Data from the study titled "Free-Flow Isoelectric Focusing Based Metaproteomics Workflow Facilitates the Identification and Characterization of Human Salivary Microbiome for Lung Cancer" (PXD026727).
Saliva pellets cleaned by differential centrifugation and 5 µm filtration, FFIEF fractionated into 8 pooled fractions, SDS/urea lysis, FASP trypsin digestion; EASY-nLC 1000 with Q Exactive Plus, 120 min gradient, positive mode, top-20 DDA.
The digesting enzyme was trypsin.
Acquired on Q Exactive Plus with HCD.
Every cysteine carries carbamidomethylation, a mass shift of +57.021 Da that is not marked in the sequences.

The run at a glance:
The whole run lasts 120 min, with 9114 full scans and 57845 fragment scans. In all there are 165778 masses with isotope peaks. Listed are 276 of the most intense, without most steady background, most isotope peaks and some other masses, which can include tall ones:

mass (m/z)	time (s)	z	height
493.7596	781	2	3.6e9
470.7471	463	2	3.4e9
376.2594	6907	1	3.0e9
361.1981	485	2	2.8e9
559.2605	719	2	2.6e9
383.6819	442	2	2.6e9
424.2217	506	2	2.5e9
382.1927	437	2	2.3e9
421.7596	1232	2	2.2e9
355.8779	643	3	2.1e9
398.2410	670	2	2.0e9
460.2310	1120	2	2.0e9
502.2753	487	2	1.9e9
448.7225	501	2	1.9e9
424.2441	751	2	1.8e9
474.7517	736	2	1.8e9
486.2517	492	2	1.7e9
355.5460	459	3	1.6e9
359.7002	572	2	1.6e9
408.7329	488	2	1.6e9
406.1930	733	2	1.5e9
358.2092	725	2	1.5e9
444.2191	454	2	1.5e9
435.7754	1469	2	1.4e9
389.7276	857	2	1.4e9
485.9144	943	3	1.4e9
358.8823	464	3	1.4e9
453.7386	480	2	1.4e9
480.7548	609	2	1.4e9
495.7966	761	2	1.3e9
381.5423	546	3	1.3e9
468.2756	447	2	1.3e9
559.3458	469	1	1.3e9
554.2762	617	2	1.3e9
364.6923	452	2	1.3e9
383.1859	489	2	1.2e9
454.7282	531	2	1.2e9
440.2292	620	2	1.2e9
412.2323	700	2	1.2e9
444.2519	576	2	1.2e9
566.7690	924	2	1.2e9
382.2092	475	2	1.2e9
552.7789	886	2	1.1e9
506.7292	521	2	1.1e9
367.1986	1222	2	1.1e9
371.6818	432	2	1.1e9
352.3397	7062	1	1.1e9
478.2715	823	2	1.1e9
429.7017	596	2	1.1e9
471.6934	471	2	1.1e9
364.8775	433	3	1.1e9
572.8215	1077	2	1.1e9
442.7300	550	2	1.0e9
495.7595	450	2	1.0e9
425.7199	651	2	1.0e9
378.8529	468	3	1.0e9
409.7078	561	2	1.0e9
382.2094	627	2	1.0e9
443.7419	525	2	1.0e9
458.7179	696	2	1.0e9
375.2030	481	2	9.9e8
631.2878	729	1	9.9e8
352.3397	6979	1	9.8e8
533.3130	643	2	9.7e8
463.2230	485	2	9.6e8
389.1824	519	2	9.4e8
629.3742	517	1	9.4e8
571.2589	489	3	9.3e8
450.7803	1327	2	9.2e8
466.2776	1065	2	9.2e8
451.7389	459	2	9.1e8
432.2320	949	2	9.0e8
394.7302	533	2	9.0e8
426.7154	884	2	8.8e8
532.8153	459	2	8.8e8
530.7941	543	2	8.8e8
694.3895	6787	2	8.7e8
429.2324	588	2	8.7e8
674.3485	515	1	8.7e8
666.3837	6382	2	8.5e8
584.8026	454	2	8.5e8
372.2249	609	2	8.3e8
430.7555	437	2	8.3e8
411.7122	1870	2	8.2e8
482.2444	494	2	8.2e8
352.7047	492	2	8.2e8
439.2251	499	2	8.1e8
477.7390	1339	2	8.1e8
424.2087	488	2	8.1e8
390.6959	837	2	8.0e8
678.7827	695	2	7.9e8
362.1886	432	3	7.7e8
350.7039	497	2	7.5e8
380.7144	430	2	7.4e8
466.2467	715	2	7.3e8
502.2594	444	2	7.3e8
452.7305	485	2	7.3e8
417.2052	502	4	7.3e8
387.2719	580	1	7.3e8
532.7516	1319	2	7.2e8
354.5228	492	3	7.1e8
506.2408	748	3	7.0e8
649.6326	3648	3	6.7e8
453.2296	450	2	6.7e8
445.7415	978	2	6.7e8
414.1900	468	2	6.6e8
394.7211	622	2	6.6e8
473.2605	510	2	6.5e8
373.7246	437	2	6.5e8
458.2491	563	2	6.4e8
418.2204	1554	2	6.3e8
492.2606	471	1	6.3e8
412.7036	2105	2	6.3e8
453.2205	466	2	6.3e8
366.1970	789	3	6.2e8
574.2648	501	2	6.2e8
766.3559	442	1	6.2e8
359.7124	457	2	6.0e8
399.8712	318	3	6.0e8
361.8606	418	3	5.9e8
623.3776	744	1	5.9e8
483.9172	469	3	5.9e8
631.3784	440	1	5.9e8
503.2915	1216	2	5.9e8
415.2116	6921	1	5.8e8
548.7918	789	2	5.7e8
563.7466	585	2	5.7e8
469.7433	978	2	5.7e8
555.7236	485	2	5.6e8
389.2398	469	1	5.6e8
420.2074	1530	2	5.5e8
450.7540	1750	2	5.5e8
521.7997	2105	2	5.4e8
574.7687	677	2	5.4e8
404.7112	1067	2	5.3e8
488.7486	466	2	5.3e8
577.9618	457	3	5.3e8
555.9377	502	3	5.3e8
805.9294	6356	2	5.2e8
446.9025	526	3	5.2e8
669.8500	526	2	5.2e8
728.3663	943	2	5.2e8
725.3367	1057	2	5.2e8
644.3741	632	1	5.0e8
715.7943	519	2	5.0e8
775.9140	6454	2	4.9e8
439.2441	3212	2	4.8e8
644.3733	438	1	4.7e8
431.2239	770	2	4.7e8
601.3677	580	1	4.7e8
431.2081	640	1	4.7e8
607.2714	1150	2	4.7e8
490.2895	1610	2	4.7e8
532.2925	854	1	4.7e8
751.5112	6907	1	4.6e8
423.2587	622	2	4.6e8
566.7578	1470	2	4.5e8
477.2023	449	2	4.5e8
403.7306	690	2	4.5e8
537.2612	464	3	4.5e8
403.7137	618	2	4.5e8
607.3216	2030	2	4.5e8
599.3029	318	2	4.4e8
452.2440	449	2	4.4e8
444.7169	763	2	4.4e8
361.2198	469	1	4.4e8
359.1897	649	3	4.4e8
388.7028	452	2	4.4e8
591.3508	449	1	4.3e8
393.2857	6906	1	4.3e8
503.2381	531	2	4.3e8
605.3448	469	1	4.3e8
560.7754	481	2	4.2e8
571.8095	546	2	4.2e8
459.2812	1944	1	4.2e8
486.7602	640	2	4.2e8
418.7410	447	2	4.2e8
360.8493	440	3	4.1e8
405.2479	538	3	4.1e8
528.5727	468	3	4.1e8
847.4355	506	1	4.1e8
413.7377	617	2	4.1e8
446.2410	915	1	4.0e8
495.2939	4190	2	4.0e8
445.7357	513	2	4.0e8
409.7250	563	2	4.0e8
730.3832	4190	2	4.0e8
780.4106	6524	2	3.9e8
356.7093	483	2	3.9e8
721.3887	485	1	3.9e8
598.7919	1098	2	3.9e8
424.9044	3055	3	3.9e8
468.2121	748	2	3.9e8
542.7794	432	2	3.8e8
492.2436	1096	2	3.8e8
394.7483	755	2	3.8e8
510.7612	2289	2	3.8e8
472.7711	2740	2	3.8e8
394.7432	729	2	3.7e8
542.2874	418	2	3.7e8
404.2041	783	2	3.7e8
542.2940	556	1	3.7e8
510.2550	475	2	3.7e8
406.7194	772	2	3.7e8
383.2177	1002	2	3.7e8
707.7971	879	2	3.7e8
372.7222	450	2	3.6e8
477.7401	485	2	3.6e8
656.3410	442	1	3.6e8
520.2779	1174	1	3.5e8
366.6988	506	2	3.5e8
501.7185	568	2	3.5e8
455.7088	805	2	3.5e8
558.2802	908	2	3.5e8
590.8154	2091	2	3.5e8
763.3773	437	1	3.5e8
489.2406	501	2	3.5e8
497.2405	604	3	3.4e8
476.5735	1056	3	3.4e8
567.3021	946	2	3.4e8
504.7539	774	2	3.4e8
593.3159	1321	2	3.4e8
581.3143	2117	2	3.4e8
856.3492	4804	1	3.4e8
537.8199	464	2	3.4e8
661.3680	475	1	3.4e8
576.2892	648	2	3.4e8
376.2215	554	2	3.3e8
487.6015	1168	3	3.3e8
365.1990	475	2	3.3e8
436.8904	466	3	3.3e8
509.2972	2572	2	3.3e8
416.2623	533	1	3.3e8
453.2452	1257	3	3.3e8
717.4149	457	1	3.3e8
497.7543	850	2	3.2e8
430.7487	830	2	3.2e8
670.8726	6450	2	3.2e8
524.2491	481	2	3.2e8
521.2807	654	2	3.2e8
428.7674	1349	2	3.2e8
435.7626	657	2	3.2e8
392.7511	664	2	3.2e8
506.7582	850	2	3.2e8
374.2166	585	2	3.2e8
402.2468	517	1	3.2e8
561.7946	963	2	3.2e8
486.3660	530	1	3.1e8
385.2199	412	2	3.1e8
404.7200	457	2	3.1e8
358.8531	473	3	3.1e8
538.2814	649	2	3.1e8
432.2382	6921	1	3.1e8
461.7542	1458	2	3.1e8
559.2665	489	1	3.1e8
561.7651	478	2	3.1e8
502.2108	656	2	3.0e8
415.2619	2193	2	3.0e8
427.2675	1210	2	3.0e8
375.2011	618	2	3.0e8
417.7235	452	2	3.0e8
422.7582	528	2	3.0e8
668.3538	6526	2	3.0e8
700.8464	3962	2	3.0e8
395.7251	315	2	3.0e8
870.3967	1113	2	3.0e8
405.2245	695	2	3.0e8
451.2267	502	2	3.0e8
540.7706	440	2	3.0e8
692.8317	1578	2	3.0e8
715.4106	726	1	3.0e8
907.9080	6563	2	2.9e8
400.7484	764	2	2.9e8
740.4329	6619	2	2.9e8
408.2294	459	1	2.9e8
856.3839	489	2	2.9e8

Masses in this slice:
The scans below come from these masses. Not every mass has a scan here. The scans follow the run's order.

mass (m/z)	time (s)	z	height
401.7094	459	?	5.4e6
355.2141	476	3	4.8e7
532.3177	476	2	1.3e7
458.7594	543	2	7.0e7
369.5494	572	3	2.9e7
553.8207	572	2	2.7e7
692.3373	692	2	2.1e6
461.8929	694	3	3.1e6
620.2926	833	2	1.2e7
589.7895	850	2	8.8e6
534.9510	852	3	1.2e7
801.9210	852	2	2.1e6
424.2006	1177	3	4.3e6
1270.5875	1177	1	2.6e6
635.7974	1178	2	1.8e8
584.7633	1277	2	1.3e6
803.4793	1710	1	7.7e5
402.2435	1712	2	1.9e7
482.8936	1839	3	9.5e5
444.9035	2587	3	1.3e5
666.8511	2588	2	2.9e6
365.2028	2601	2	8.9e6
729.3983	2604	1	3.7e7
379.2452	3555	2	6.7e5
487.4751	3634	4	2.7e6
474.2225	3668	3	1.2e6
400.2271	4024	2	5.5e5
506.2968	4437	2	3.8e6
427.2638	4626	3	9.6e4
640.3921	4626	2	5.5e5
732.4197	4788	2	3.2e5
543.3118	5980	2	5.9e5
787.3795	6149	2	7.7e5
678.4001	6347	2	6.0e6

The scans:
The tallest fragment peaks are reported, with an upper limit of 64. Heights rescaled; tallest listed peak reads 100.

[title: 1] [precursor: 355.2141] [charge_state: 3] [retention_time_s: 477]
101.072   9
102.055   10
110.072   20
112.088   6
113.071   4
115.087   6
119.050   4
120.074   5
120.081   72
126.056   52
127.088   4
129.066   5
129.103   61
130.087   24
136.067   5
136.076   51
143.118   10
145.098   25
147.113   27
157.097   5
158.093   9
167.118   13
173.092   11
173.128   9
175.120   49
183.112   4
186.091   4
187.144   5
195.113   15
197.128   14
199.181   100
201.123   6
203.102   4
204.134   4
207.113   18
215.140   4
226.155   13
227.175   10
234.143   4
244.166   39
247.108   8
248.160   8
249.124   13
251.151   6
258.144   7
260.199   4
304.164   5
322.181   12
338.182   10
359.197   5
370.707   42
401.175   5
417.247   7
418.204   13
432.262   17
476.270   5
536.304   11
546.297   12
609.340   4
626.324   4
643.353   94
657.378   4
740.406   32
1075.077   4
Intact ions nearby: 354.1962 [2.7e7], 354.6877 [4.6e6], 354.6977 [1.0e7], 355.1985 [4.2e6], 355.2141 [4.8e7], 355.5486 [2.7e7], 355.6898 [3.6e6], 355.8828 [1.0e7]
Fragment matches:
y(1): 175.12
y(2): 304.16
y(3): 418.20
y(4): 546.30
y(5): 643.35
y(5)(2+): 322.18
y(6): 740.41
y(6)(2+): 370.71
b(2): 227.18
y(1)-NH3: 158.09
y(3)-NH3: 401.18
y(5)-NH3: 626.32
a(2): 199.18
imm E: 102.06
imm R-NH3: 112.09
Best hit: LLPPPKNER
Confidence: firm

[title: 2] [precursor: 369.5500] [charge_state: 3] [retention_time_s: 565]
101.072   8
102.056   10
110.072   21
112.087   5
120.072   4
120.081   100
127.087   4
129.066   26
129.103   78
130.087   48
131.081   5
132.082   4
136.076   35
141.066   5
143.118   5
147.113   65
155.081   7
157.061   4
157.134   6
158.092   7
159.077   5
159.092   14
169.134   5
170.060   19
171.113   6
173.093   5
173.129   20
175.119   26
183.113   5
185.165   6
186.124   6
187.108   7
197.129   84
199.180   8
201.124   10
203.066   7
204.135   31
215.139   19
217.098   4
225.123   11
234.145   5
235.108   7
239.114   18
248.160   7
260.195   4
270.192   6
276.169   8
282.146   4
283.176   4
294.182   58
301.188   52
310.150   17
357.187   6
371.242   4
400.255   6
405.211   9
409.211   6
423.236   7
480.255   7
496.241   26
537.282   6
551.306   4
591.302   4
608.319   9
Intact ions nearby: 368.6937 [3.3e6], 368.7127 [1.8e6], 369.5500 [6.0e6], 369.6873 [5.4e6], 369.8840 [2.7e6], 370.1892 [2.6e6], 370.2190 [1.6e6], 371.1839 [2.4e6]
Fragment matches:
y(1): 147.11
y(2): 204.14
y(3): 301.19
y(4): 400.26
b(2): 239.11
b(3): 310.15
b(4): 423.24
b(5): 480.26
b(6): 608.32
y(1)-H2O: 129.10
y(1)-NH3: 130.09
y(2)-H2O: 186.12
y(2)-NH3: 187.11
y(3)-H2O: 283.18
imm Q: 101.07
imm H: 110.07
Best hit: THALGQVVPGK
Confidence: firm

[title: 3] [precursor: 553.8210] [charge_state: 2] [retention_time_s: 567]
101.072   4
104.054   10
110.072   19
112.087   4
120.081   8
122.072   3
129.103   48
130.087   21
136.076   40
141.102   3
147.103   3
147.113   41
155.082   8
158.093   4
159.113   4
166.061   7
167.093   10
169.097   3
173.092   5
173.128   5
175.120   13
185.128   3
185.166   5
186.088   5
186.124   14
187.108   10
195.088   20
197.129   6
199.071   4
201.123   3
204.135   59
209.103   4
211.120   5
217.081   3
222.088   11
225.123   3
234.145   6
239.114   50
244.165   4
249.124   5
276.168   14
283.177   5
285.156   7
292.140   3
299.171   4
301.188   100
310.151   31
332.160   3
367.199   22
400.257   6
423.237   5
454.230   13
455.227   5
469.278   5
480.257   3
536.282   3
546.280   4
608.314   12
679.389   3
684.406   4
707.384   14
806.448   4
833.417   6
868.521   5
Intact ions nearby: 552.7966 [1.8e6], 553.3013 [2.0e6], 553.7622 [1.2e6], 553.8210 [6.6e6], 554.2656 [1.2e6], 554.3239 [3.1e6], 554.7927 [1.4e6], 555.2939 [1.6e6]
Same neutral mass as scan 2, in a different charge state and at about the same time. Recurring here: scan 2's b(3), b(4), b(5), b(6), y(1), y(2), y(3) and y(4).
Fragment matches:
y(1): 147.11
y(2): 204.14
y(3): 301.19
y(4): 400.26
y(7): 684.41
y(9): 868.52
b(2): 239.11
b(3): 310.15
b(4): 423.24
b(5): 480.26
b(6): 608.31
b(7): 707.38
b(8): 806.45
y(1)-H2O: 129.10
y(1)-NH3: 130.09
y(2)-H2O: 186.12
y(2)-NH3: 187.11
y(3)-H2O: 283.18
b(3)-H2O: 292.14
a(2): 211.12
a(7): 679.39
PG internal: 155.08
GQ-CO internal: 158.09
AL internal: 185.13
GQ internal: 186.09
VP internal: 197.13
HA internal: 209.10
GQV internal: 285.16
LGQ internal: 299.17
imm Q: 101.07
imm H: 110.07
Best hit: THALGQVVPGK
Confidence: firm

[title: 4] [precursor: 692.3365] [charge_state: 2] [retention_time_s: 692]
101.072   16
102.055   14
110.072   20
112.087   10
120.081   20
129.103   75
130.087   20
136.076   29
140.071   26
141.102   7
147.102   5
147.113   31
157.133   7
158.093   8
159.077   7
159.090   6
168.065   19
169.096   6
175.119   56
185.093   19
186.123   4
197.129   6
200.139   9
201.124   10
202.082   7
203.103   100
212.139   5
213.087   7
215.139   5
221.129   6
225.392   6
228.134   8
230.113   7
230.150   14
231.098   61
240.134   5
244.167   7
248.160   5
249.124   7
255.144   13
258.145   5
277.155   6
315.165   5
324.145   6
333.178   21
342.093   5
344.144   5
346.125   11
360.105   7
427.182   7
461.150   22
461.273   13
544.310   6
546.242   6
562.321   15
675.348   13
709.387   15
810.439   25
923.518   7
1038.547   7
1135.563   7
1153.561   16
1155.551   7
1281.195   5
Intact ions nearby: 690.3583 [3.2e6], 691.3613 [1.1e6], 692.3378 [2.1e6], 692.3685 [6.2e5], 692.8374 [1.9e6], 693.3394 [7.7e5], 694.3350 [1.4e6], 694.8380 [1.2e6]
Fragment matches:
y(1): 147.11
y(3): 333.18
y(4): 461.27
y(5): 562.32
y(6): 709.39
y(7): 810.44
y(8): 923.52
y(9): 1038.55
b(2): 231.10
b(3): 346.13
b(4): 461.15
y(1)-H2O: 129.10
y(1)-NH3: 130.09
y(2)-H2O: 258.15
y(3)-H2O: 315.17
y(5)-H2O: 544.31
y(10)-H2O: 1135.56
b(2)-H2O: 213.09
b(10)-NH3(2+): 546.24
a(2): 203.10
KG internal: 186.12
LT-H2O internal: 197.13
TK-H2O internal: 212.14
LT internal: 215.14
TF-CO internal: 221.13
TK internal: 230.15
TF internal: 249.12
EDD-H2O internal: 342.09
DDL internal: 344.14
EDD internal: 360.11
imm E: 102.06
imm F: 120.08
Best hit: TEDDLTFTKGEK
Confidence: firm

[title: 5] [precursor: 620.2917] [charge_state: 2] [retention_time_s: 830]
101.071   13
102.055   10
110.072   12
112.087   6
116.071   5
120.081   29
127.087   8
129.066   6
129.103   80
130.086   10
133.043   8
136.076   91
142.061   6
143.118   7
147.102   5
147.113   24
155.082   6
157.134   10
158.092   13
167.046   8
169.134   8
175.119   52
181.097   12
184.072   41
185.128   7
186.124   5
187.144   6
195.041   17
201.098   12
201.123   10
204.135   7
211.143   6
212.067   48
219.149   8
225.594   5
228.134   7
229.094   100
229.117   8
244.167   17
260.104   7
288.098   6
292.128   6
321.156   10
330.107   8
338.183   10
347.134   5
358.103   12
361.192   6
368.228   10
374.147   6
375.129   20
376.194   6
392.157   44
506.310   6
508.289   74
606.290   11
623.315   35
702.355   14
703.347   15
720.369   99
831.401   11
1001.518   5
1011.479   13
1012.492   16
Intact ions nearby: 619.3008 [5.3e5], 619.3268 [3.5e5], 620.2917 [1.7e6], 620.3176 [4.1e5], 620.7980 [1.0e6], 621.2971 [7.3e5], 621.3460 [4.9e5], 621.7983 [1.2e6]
Fragment matches:
y(1): 175.12
y(2): 338.18
y(4): 508.29
y(5): 623.32
y(6): 720.37
b(2): 229.09
b(3): 392.16
y(1)-NH3: 158.09
y(2)-NH3: 321.16
y(5)-NH3: 606.29
y(6)-NH3: 703.35
y(7)-NH3: 831.40
b(2)-NH3: 212.07
b(3)-H2O: 374.15
b(3)-NH3: 375.13
a(2): 201.10
YQ internal: 292.13
imm Q: 101.07
imm R-NH3: 112.09
imm Y: 136.08
Best hit: NNYQPN[Deamidated]GIYR
Confidence: firm

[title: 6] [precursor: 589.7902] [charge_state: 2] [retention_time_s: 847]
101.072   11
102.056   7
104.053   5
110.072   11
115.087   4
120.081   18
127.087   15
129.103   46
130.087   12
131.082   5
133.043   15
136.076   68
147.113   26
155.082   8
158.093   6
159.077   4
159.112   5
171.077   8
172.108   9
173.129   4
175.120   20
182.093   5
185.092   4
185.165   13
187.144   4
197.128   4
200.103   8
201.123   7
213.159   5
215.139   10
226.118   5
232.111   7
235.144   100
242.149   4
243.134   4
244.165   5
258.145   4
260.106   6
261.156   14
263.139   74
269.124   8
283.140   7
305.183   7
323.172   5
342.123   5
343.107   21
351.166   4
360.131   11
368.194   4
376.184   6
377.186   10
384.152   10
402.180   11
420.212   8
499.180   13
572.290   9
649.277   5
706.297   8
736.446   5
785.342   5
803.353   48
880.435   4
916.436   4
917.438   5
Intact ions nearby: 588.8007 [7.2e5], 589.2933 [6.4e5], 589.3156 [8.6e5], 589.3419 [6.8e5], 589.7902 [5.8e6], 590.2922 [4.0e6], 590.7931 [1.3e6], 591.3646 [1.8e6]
Fragment matches:
y(1): 147.11
y(3): 305.18
y(4): 420.21
y(6): 649.28
y(7): 706.30
y(8): 803.35
y(8)(2+): 402.18
y(9): 916.44
b(2): 263.14
y(1)-H2O: 129.10
y(1)-NH3: 130.09
y(2)-NH3: 201.12
y(8)-H2O: 785.34
a(2): 235.14
PG-CO internal: 127.09
SA-CO internal: 131.08
PG internal: 155.08
SA internal: 159.08
VI-CO internal: 185.17
VI internal: 213.16
PGN internal: 269.12
PGND internal: 384.15
PGNDD internal: 499.18
imm Y: 136.08
Best hit: YVIPGNDDSAK
Confidence: firm

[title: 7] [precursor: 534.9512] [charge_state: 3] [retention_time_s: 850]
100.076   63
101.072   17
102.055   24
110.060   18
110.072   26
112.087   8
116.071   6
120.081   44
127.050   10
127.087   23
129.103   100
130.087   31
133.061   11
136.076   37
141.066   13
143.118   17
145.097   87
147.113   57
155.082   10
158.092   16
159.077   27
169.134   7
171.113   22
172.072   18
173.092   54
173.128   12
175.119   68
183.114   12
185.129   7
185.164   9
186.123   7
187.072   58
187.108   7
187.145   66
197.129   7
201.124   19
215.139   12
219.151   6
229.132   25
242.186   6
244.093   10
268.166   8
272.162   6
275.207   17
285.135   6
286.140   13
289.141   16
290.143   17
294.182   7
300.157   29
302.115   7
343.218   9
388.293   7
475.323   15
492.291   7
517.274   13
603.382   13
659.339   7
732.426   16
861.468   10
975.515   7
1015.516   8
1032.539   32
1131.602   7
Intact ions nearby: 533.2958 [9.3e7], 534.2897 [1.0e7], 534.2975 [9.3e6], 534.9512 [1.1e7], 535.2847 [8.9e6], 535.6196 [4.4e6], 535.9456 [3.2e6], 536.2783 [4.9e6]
Fragment matches:
y(1): 147.11
y(2): 275.21
y(3): 388.29
y(4): 475.32
y(5): 603.38
y(6): 732.43
y(7): 861.47
y(8): 975.52
y(9): 1032.54
y(10): 1131.60
y(12)(2+): 659.34
b(2): 173.09
y(1)-H2O: 129.10
y(1)-NH3: 130.09
y(9)-NH3: 1015.52
b(2)-H2O: 155.08
b(3)-H2O: 268.17
a(2): 145.10
TIG internal: 272.16
GEV internal: 286.14
IGE internal: 300.16
imm Q: 101.07
imm E: 102.06
Best hit: ATIGEVGNEEQSLKK
Confidence: firm

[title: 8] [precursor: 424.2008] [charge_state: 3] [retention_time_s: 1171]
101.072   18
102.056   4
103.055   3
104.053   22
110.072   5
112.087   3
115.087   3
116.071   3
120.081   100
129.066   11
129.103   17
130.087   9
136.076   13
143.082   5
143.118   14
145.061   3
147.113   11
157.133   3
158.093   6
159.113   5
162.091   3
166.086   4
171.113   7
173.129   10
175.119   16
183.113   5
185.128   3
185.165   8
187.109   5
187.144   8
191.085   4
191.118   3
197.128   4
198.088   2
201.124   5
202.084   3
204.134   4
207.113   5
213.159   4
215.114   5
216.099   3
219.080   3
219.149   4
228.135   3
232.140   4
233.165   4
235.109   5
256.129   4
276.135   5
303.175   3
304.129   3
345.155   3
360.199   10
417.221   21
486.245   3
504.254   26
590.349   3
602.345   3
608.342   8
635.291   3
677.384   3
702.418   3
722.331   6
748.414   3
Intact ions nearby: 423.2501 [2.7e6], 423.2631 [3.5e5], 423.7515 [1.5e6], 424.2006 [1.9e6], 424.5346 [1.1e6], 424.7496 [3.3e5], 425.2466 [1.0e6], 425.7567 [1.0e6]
Fragment matches:
y(1): 175.12
y(2): 232.14
y(3): 303.18
y(4): 360.20
y(5): 417.22
y(6): 504.25
y(7): 635.29
y(8): 722.33
b(2): 129.07
b(3): 276.14
y(1)-NH3: 158.09
y(2)-NH3: 215.11
y(6)-H2O: 486.25
b(4)-H2O: 345.16
a(2): 101.07
SG internal: 145.06
SV-CO internal: 159.11
SV internal: 187.11
SM-CO internal: 191.09
SGG internal: 202.08
FS-CO internal: 207.11
SM internal: 219.08
FS internal: 235.11
imm M: 104.05
imm R-NH3: 112.09
imm F: 120.08
Best hit: GAFSSVSMSGGAGR
Confidence: firm

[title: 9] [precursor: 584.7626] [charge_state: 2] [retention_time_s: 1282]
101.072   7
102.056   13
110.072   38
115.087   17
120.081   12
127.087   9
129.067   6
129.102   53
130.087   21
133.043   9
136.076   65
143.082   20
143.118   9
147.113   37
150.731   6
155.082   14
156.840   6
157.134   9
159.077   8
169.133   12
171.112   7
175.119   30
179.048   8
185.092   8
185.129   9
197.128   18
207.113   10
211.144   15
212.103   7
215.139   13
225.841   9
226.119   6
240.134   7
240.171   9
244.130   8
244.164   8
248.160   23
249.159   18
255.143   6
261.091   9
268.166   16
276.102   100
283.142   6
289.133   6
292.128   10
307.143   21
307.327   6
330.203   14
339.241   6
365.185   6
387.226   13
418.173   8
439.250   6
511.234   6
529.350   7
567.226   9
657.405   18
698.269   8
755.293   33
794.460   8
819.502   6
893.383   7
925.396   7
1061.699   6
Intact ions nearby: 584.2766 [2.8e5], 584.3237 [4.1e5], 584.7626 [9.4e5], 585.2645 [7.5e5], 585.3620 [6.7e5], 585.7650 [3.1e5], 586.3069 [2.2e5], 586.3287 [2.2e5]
Fragment matches:
y(1): 147.11
y(2): 307.14
y(4): 567.23
y(5): 698.27
y(6): 755.29
y(8): 925.40
b(2): 143.08
b(3): 244.13
y(1)-H2O: 129.10
y(1)-NH3: 130.09
y(2)-H2O: 289.13
y(3)-H2O: 418.17
b(3)-H2O: 226.12
b(4)-H2O: 283.14
a(2): 115.09
imm E: 102.06
imm C(cam): 133.04
Best hit: AATGLGMMECK
Confidence: firm

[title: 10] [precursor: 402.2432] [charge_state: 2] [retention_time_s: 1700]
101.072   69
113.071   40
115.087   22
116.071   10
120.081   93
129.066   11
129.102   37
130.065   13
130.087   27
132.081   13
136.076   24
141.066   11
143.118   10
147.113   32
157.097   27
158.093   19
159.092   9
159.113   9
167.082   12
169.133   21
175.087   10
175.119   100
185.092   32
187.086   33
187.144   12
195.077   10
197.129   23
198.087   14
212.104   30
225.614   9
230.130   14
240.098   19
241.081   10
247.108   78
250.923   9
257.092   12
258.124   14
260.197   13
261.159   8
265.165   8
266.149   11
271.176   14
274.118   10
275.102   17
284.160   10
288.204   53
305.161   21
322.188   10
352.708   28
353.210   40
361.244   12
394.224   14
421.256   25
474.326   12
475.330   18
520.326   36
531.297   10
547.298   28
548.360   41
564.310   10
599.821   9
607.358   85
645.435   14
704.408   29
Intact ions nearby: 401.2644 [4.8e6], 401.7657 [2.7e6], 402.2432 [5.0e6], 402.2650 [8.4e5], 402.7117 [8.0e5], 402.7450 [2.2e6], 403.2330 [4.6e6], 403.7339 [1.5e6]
Fragment matches:
y(1): 175.12
y(2): 322.19
y(3): 421.26
y(4): 520.33
y(5): 607.36
y(6): 704.41
y(6)(2+): 352.71
b(2): 197.13
b(3): 284.16
y(1)-NH3: 158.09
y(2)-NH3: 305.16
b(3)-H2O: 266.15
a(2): 169.13
imm F: 120.08
Best hit: VPSVVFR
Confidence: firm

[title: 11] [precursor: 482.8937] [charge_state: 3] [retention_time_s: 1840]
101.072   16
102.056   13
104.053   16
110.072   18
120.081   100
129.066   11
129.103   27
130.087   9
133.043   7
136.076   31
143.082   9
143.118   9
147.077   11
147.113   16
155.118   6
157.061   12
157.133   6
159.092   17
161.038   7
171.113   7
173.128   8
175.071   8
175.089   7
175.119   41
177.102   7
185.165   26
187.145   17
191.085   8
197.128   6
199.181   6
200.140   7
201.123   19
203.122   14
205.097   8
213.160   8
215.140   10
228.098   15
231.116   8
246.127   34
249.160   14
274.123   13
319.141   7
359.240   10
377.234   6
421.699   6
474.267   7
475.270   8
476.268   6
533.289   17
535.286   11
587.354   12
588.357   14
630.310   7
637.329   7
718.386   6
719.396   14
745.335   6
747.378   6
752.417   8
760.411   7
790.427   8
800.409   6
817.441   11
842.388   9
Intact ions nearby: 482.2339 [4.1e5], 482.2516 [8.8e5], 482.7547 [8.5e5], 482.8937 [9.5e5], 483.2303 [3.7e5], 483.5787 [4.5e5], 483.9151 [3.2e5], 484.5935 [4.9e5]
Fragment matches:
y(1): 175.12
y(5): 630.31
y(6): 745.34
y(7): 842.39
y(7)(2+): 421.70
b(2): 274.12
a(1): 133.04
a(2): 246.13
GNF internal: 319.14
imm M: 104.05
imm H: 110.07
imm F: 120.08
Best hit: CIMVTPDGNFHR
Confidence: good

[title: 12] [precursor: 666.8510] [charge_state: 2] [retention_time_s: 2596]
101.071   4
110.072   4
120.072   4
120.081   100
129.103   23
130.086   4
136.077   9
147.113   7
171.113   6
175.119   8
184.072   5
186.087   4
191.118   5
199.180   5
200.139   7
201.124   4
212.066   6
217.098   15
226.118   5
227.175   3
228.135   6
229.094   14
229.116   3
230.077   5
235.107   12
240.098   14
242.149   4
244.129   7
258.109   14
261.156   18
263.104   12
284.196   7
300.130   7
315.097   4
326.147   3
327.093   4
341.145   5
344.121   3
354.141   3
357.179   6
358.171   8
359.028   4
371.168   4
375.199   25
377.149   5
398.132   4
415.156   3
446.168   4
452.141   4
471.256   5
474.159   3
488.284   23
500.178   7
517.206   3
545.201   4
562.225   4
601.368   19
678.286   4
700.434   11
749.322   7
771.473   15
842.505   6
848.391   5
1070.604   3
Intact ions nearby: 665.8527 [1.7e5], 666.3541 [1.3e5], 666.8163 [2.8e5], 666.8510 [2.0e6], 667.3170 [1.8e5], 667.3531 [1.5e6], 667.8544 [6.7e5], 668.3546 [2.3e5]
Fragment matches:
y(1): 147.11
y(2): 261.16
y(3): 375.20
y(4): 488.28
y(5): 601.37
y(6): 700.43
y(7): 771.47
y(8): 842.51
y(10): 1070.60
b(2): 263.10
b(3): 377.15
b(5): 562.23
y(1)-H2O: 129.10
y(1)-NH3: 130.09
y(2)-NH3: 244.13
y(3)-NH3: 358.17
y(4)-NH3: 471.26
b(4)-NH3: 474.16
b(5)-NH3: 545.20
a(2): 235.11
AV internal: 171.11
NA internal: 186.09
LL-CO internal: 199.18
LN-CO internal: 200.14
LL internal: 227.18
LN internal: 228.14
NN internal: 229.09
DN internal: 230.08
AAV internal: 242.15
AVL internal: 284.20
NNA internal: 300.13
DNN internal: 344.12
NNAA internal: 371.17
DNNA internal: 415.16
imm F: 120.08
Best hit: FDNNAAVLLNNK
Confidence: firm

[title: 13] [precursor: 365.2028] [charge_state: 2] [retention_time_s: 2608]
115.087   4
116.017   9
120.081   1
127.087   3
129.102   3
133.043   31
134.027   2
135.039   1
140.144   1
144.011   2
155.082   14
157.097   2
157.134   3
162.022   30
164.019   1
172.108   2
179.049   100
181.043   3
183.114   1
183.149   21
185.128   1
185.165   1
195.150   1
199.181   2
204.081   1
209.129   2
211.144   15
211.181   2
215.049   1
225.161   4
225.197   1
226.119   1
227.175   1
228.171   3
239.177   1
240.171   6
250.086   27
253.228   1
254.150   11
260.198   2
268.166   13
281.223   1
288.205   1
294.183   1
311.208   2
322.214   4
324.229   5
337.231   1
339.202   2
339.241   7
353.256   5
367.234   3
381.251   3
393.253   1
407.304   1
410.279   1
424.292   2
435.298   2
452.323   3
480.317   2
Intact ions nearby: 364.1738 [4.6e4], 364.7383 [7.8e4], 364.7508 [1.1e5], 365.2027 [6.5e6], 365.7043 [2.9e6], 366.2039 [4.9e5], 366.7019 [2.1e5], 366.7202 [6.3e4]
Fragment matches:
y(1): 179.05
y(2): 250.09
b(2): 157.10
b(3): 254.15
b(4): 367.23
b(5): 480.32
a(2): 129.10
a(4): 339.24
a(5): 452.32
GPL internal: 268.17
PLL internal: 324.23
GPLL internal: 381.25
imm C(cam): 133.04
Best hit: VGPLLAC
Confidence: firm

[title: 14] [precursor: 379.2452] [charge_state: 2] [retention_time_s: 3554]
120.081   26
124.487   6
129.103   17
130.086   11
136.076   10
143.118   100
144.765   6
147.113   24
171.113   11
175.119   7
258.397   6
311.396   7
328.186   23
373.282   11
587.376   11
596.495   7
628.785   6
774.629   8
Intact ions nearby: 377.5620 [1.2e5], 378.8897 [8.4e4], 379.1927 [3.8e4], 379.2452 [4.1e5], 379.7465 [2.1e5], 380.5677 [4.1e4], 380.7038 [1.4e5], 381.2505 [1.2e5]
Fragment matches: none made
Best hit: no peptide assigned

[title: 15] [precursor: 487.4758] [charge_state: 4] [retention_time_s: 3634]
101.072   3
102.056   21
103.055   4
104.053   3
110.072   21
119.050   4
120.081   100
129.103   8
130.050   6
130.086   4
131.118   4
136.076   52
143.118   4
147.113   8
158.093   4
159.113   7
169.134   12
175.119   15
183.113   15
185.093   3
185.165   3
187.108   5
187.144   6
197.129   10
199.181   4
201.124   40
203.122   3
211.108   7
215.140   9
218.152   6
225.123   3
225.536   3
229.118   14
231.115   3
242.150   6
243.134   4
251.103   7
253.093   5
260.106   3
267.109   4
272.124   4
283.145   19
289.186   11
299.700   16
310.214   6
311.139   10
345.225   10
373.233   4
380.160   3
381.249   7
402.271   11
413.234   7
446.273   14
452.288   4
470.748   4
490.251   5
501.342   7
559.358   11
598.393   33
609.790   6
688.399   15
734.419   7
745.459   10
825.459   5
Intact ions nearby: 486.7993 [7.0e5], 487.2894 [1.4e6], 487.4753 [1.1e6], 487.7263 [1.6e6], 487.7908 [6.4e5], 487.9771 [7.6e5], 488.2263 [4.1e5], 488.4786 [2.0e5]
Fragment matches:
y(1): 175.12
y(3): 345.23
y(4): 446.27
y(5): 559.36
y(6): 688.40
y(7): 825.46
y(7)(2+): 413.23
y(8)(2+): 470.75
y(10)(2+): 609.79
b(2): 311.14
y(1)-NH3: 158.09
b(3)-H2O: 380.16
a(2): 283.15
IT-CO internal: 187.14
IT-H2O internal: 197.13
IT internal: 215.14
EI-H2O internal: 225.12
EI internal: 243.13
DH internal: 253.09
HE internal: 267.11
imm E: 102.06
imm H: 110.07
imm F: 120.08
imm Y: 136.08
Best hit: YFSTTEDYDHEITGLR
Confidence: firm

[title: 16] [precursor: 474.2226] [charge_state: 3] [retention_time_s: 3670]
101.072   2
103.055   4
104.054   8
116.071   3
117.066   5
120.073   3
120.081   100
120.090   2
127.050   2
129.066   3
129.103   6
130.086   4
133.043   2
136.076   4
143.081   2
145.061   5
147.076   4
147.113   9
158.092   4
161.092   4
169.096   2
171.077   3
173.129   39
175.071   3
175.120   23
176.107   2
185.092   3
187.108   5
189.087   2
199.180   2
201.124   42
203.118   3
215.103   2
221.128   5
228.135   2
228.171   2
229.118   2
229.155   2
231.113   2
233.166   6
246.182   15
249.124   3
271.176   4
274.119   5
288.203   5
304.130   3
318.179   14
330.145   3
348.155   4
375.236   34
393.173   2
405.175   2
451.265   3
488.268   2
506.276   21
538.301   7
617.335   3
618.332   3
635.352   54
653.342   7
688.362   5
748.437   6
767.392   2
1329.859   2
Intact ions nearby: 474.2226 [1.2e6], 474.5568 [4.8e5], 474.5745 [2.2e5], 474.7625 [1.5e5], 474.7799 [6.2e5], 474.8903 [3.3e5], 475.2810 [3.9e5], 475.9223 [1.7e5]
Fragment matches:
y(1): 175.12
y(2): 288.20
y(3): 375.24
y(4): 506.28
y(5): 653.34
y(6): 767.39
b(2): 145.06
b(4): 393.17
y(1)-NH3: 158.09
y(2)-NH3: 271.18
y(4)-H2O: 488.27
b(2)-H2O: 127.05
b(3)-H2O: 274.12
a(2): 117.07
SS-CO internal: 147.08
TS-CO internal: 161.09
TS-H2O internal: 171.08
SI-CO internal: 173.13
SS internal: 175.07
TS internal: 189.09
SI internal: 201.12
FT-CO internal: 221.13
FT-H2O internal: 231.11
FT internal: 249.12
imm M: 104.05
imm F: 120.08
Best hit: GSFTSSSNFMSIR
Confidence: firm

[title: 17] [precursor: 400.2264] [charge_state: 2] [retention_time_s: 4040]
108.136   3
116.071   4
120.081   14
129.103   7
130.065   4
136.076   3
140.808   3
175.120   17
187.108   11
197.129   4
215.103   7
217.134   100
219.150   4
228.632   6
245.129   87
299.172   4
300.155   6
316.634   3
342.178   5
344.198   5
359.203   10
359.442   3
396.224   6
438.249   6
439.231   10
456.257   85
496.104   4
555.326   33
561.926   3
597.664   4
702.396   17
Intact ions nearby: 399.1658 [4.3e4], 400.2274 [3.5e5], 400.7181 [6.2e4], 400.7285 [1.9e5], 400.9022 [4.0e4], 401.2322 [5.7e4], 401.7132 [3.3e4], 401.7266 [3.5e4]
Fragment matches:
y(1): 175.12
y(3): 359.20
y(4): 456.26
y(4)(2+): 228.63
y(5): 555.33
y(6): 702.40
b(2): 245.13
b(3): 344.20
y(3)-NH3: 342.18
y(4)-H2O: 438.25
y(4)-NH3: 439.23
a(2): 217.13
VP internal: 197.13
imm F: 120.08
Best hit: PFVPPSR
Confidence: firm

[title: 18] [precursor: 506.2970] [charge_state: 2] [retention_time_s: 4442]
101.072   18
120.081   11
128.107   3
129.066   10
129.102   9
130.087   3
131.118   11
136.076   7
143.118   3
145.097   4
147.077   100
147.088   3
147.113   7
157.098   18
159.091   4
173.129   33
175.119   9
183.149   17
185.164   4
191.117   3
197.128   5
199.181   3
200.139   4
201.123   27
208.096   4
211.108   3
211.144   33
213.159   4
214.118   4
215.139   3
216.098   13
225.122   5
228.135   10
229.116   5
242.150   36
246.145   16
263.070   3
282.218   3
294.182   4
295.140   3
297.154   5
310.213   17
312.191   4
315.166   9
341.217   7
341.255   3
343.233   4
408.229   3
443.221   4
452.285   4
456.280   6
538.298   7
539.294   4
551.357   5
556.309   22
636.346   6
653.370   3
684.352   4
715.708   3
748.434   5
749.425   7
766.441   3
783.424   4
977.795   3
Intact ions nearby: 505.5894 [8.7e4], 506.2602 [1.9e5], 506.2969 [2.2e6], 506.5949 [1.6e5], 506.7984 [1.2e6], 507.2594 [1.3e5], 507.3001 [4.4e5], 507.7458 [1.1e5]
Fragment matches:
y(2): 147.08
y(3): 246.15
y(5): 456.28
b(2): 242.15
b(3): 341.22
b(5): 556.31
b(6): 653.37
b(7): 766.44
y(2)-H2O: 129.07
y(3)-H2O: 228.14
b(2)-NH3: 225.12
b(5)-H2O: 538.30
b(7)-H2O: 748.43
b(7)-NH3: 749.43
TPL-H2O internal: 294.18
VNT-H2O internal: 297.15
PLV internal: 310.21
TPL internal: 312.19
VNT internal: 315.17
QVNT internal: 443.22
imm Q: 101.07
b(5)-H2O+i: 539.29
Best hit: LQVNTPLVGA
Confidence: firm

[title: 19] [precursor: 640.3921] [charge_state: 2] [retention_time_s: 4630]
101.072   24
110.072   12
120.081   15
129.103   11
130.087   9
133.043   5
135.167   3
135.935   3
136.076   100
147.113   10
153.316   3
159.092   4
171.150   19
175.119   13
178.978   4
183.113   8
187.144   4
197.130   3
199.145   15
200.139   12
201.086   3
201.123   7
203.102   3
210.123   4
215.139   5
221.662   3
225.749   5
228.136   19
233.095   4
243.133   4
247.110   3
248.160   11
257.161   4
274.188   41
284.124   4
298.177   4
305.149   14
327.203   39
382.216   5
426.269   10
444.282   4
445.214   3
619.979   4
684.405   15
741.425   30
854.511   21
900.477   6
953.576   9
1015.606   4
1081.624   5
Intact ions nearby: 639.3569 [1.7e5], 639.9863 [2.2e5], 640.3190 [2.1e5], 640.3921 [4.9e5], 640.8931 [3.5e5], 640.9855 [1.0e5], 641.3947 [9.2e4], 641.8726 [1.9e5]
Fragment matches:
y(1): 175.12
y(2): 274.19
y(6): 684.41
y(7): 741.43
y(8): 854.51
y(9): 953.58
b(2): 199.15
b(3): 327.20
b(4): 426.27
y(2)-NH3: 257.16
a(2): 171.15
imm Q: 101.07
Best hit: VVQVIGPVVDVR
Confidence: firm

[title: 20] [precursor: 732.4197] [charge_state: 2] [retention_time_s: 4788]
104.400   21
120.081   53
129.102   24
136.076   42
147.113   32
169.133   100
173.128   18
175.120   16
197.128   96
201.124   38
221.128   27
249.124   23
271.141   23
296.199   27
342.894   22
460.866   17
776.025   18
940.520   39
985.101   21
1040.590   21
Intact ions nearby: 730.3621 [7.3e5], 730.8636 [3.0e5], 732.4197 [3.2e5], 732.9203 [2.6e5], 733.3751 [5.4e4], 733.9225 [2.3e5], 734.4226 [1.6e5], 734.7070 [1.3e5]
Fragment matches: none made
Best hit: no peptide assigned

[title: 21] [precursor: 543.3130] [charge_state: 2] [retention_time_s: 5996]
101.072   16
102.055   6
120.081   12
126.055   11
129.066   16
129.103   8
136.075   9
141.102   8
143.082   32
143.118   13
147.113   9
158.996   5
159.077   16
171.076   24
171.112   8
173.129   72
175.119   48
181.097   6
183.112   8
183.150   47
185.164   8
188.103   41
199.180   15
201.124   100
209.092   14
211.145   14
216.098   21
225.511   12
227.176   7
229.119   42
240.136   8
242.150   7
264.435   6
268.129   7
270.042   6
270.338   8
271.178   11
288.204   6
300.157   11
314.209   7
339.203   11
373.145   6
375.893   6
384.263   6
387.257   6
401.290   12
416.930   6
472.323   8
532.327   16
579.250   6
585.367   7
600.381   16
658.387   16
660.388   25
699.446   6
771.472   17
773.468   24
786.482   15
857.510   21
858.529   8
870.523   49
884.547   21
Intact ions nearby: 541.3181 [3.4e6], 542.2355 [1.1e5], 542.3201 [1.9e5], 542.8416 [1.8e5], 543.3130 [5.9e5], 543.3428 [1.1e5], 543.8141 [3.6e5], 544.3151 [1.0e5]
Fragment matches:
y(1): 175.12
y(2): 288.20
y(3): 401.29
y(4): 532.33
y(5): 660.39
y(6): 773.47
y(7): 870.52
b(2): 216.10
y(2)-NH3: 271.18
y(3)-NH3: 384.26
a(2): 188.10
PLQ internal: 339.20
imm Q: 101.07
Best hit: NTPLQMLLR
Confidence: firm

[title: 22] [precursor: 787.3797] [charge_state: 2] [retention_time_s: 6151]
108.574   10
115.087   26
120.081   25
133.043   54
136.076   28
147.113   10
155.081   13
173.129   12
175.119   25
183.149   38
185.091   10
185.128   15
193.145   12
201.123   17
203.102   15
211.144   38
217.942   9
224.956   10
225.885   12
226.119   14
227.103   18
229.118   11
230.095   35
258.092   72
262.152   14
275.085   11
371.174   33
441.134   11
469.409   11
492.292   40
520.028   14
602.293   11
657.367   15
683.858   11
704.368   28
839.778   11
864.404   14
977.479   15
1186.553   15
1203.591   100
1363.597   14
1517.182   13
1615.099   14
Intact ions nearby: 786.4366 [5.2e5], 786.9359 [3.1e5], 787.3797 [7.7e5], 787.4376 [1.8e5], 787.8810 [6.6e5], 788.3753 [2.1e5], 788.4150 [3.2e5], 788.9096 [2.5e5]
Fragment matches:
y(1): 175.12
y(4): 492.29
y(6): 704.37
y(7): 864.40
y(8): 977.48
y(10): 1203.59
y(10)(2+): 602.29
y(11): 1363.60
b(2): 211.14
b(3): 371.17
y(10)-NH3: 1186.55
a(2): 183.15
PE internal: 227.10
PC-CO internal: 230.10
PC internal: 258.09
imm F: 120.08
imm C(cam): 133.04
Best hit: LPCPELCPDAVFR
Confidence: firm

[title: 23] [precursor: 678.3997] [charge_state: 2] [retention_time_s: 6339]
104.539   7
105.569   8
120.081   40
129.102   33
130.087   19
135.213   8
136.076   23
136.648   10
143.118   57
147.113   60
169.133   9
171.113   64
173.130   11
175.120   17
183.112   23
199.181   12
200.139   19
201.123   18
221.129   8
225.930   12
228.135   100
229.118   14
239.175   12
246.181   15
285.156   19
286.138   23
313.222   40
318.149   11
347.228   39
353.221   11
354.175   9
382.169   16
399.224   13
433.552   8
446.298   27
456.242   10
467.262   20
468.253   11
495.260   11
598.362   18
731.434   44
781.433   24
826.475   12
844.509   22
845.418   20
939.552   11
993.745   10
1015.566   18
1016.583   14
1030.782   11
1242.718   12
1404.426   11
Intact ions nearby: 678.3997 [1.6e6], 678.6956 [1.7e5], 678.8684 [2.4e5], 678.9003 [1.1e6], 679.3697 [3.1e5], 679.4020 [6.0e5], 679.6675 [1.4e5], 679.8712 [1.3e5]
Fragment matches:
y(1): 147.11
y(2): 246.18
y(3): 347.23
y(4): 446.30
y(7): 731.43
y(8): 844.51
y(10): 1015.57
y(13): 1242.72
b(2): 171.11
b(3): 228.14
y(1)-H2O: 129.10
y(1)-NH3: 130.09
b(6)-NH3: 495.26
a(2): 143.12
a(3): 200.14
VT-CO internal: 173.13
VT-H2O internal: 183.11
VT internal: 201.12
DI internal: 229.12
LGN internal: 285.16
LGD internal: 286.14
LGDI internal: 399.22
y(10)+i: 1016.58
Best hit: IGGLGNLGDIVTVK
Confidence: firm

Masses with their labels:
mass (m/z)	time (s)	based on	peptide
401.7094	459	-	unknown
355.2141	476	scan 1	LLPPPKNER
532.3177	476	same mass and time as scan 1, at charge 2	LLPPPKNER
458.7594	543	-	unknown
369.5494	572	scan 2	THALGQVVPGK
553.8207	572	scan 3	THALGQVVPGK
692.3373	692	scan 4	TEDDLTFTKGEK
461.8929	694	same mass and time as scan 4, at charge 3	TEDDLTFTKGEK
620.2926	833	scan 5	NNYQPN[Deamidated]GIYR
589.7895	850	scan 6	YVIPGNDDSAK
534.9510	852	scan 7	ATIGEVGNEEQSLKK
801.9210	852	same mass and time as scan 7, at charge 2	ATIGEVGNEEQSLKK
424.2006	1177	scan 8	GAFSSVSMSGGAGR
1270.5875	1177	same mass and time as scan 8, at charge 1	GAFSSVSMSGGAGR
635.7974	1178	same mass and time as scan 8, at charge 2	GAFSSVSMSGGAGR
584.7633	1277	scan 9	AATGLGMMECK
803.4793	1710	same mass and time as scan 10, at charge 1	VPSVVFR
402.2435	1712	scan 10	VPSVVFR
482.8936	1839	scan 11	CIMVTPDGNFHR
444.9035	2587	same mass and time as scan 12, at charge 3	FDNNAAVLLNNK
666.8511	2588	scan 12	FDNNAAVLLNNK
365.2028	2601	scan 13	VGPLLAC
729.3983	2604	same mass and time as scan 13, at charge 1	VGPLLAC
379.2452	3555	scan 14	unknown
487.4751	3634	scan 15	YFSTTEDYDHEITGLR
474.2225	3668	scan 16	GSFTSSSNFMSIR
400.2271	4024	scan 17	PFVPPSR
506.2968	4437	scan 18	LQVNTPLVGA
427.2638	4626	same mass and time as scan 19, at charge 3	VVQVIGPVVDVR
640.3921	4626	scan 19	VVQVIGPVVDVR
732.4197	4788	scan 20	unknown
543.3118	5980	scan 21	NTPLQMLLR
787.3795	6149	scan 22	LPCPELCPDAVFR
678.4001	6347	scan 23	IGGLGNLGDIVTVK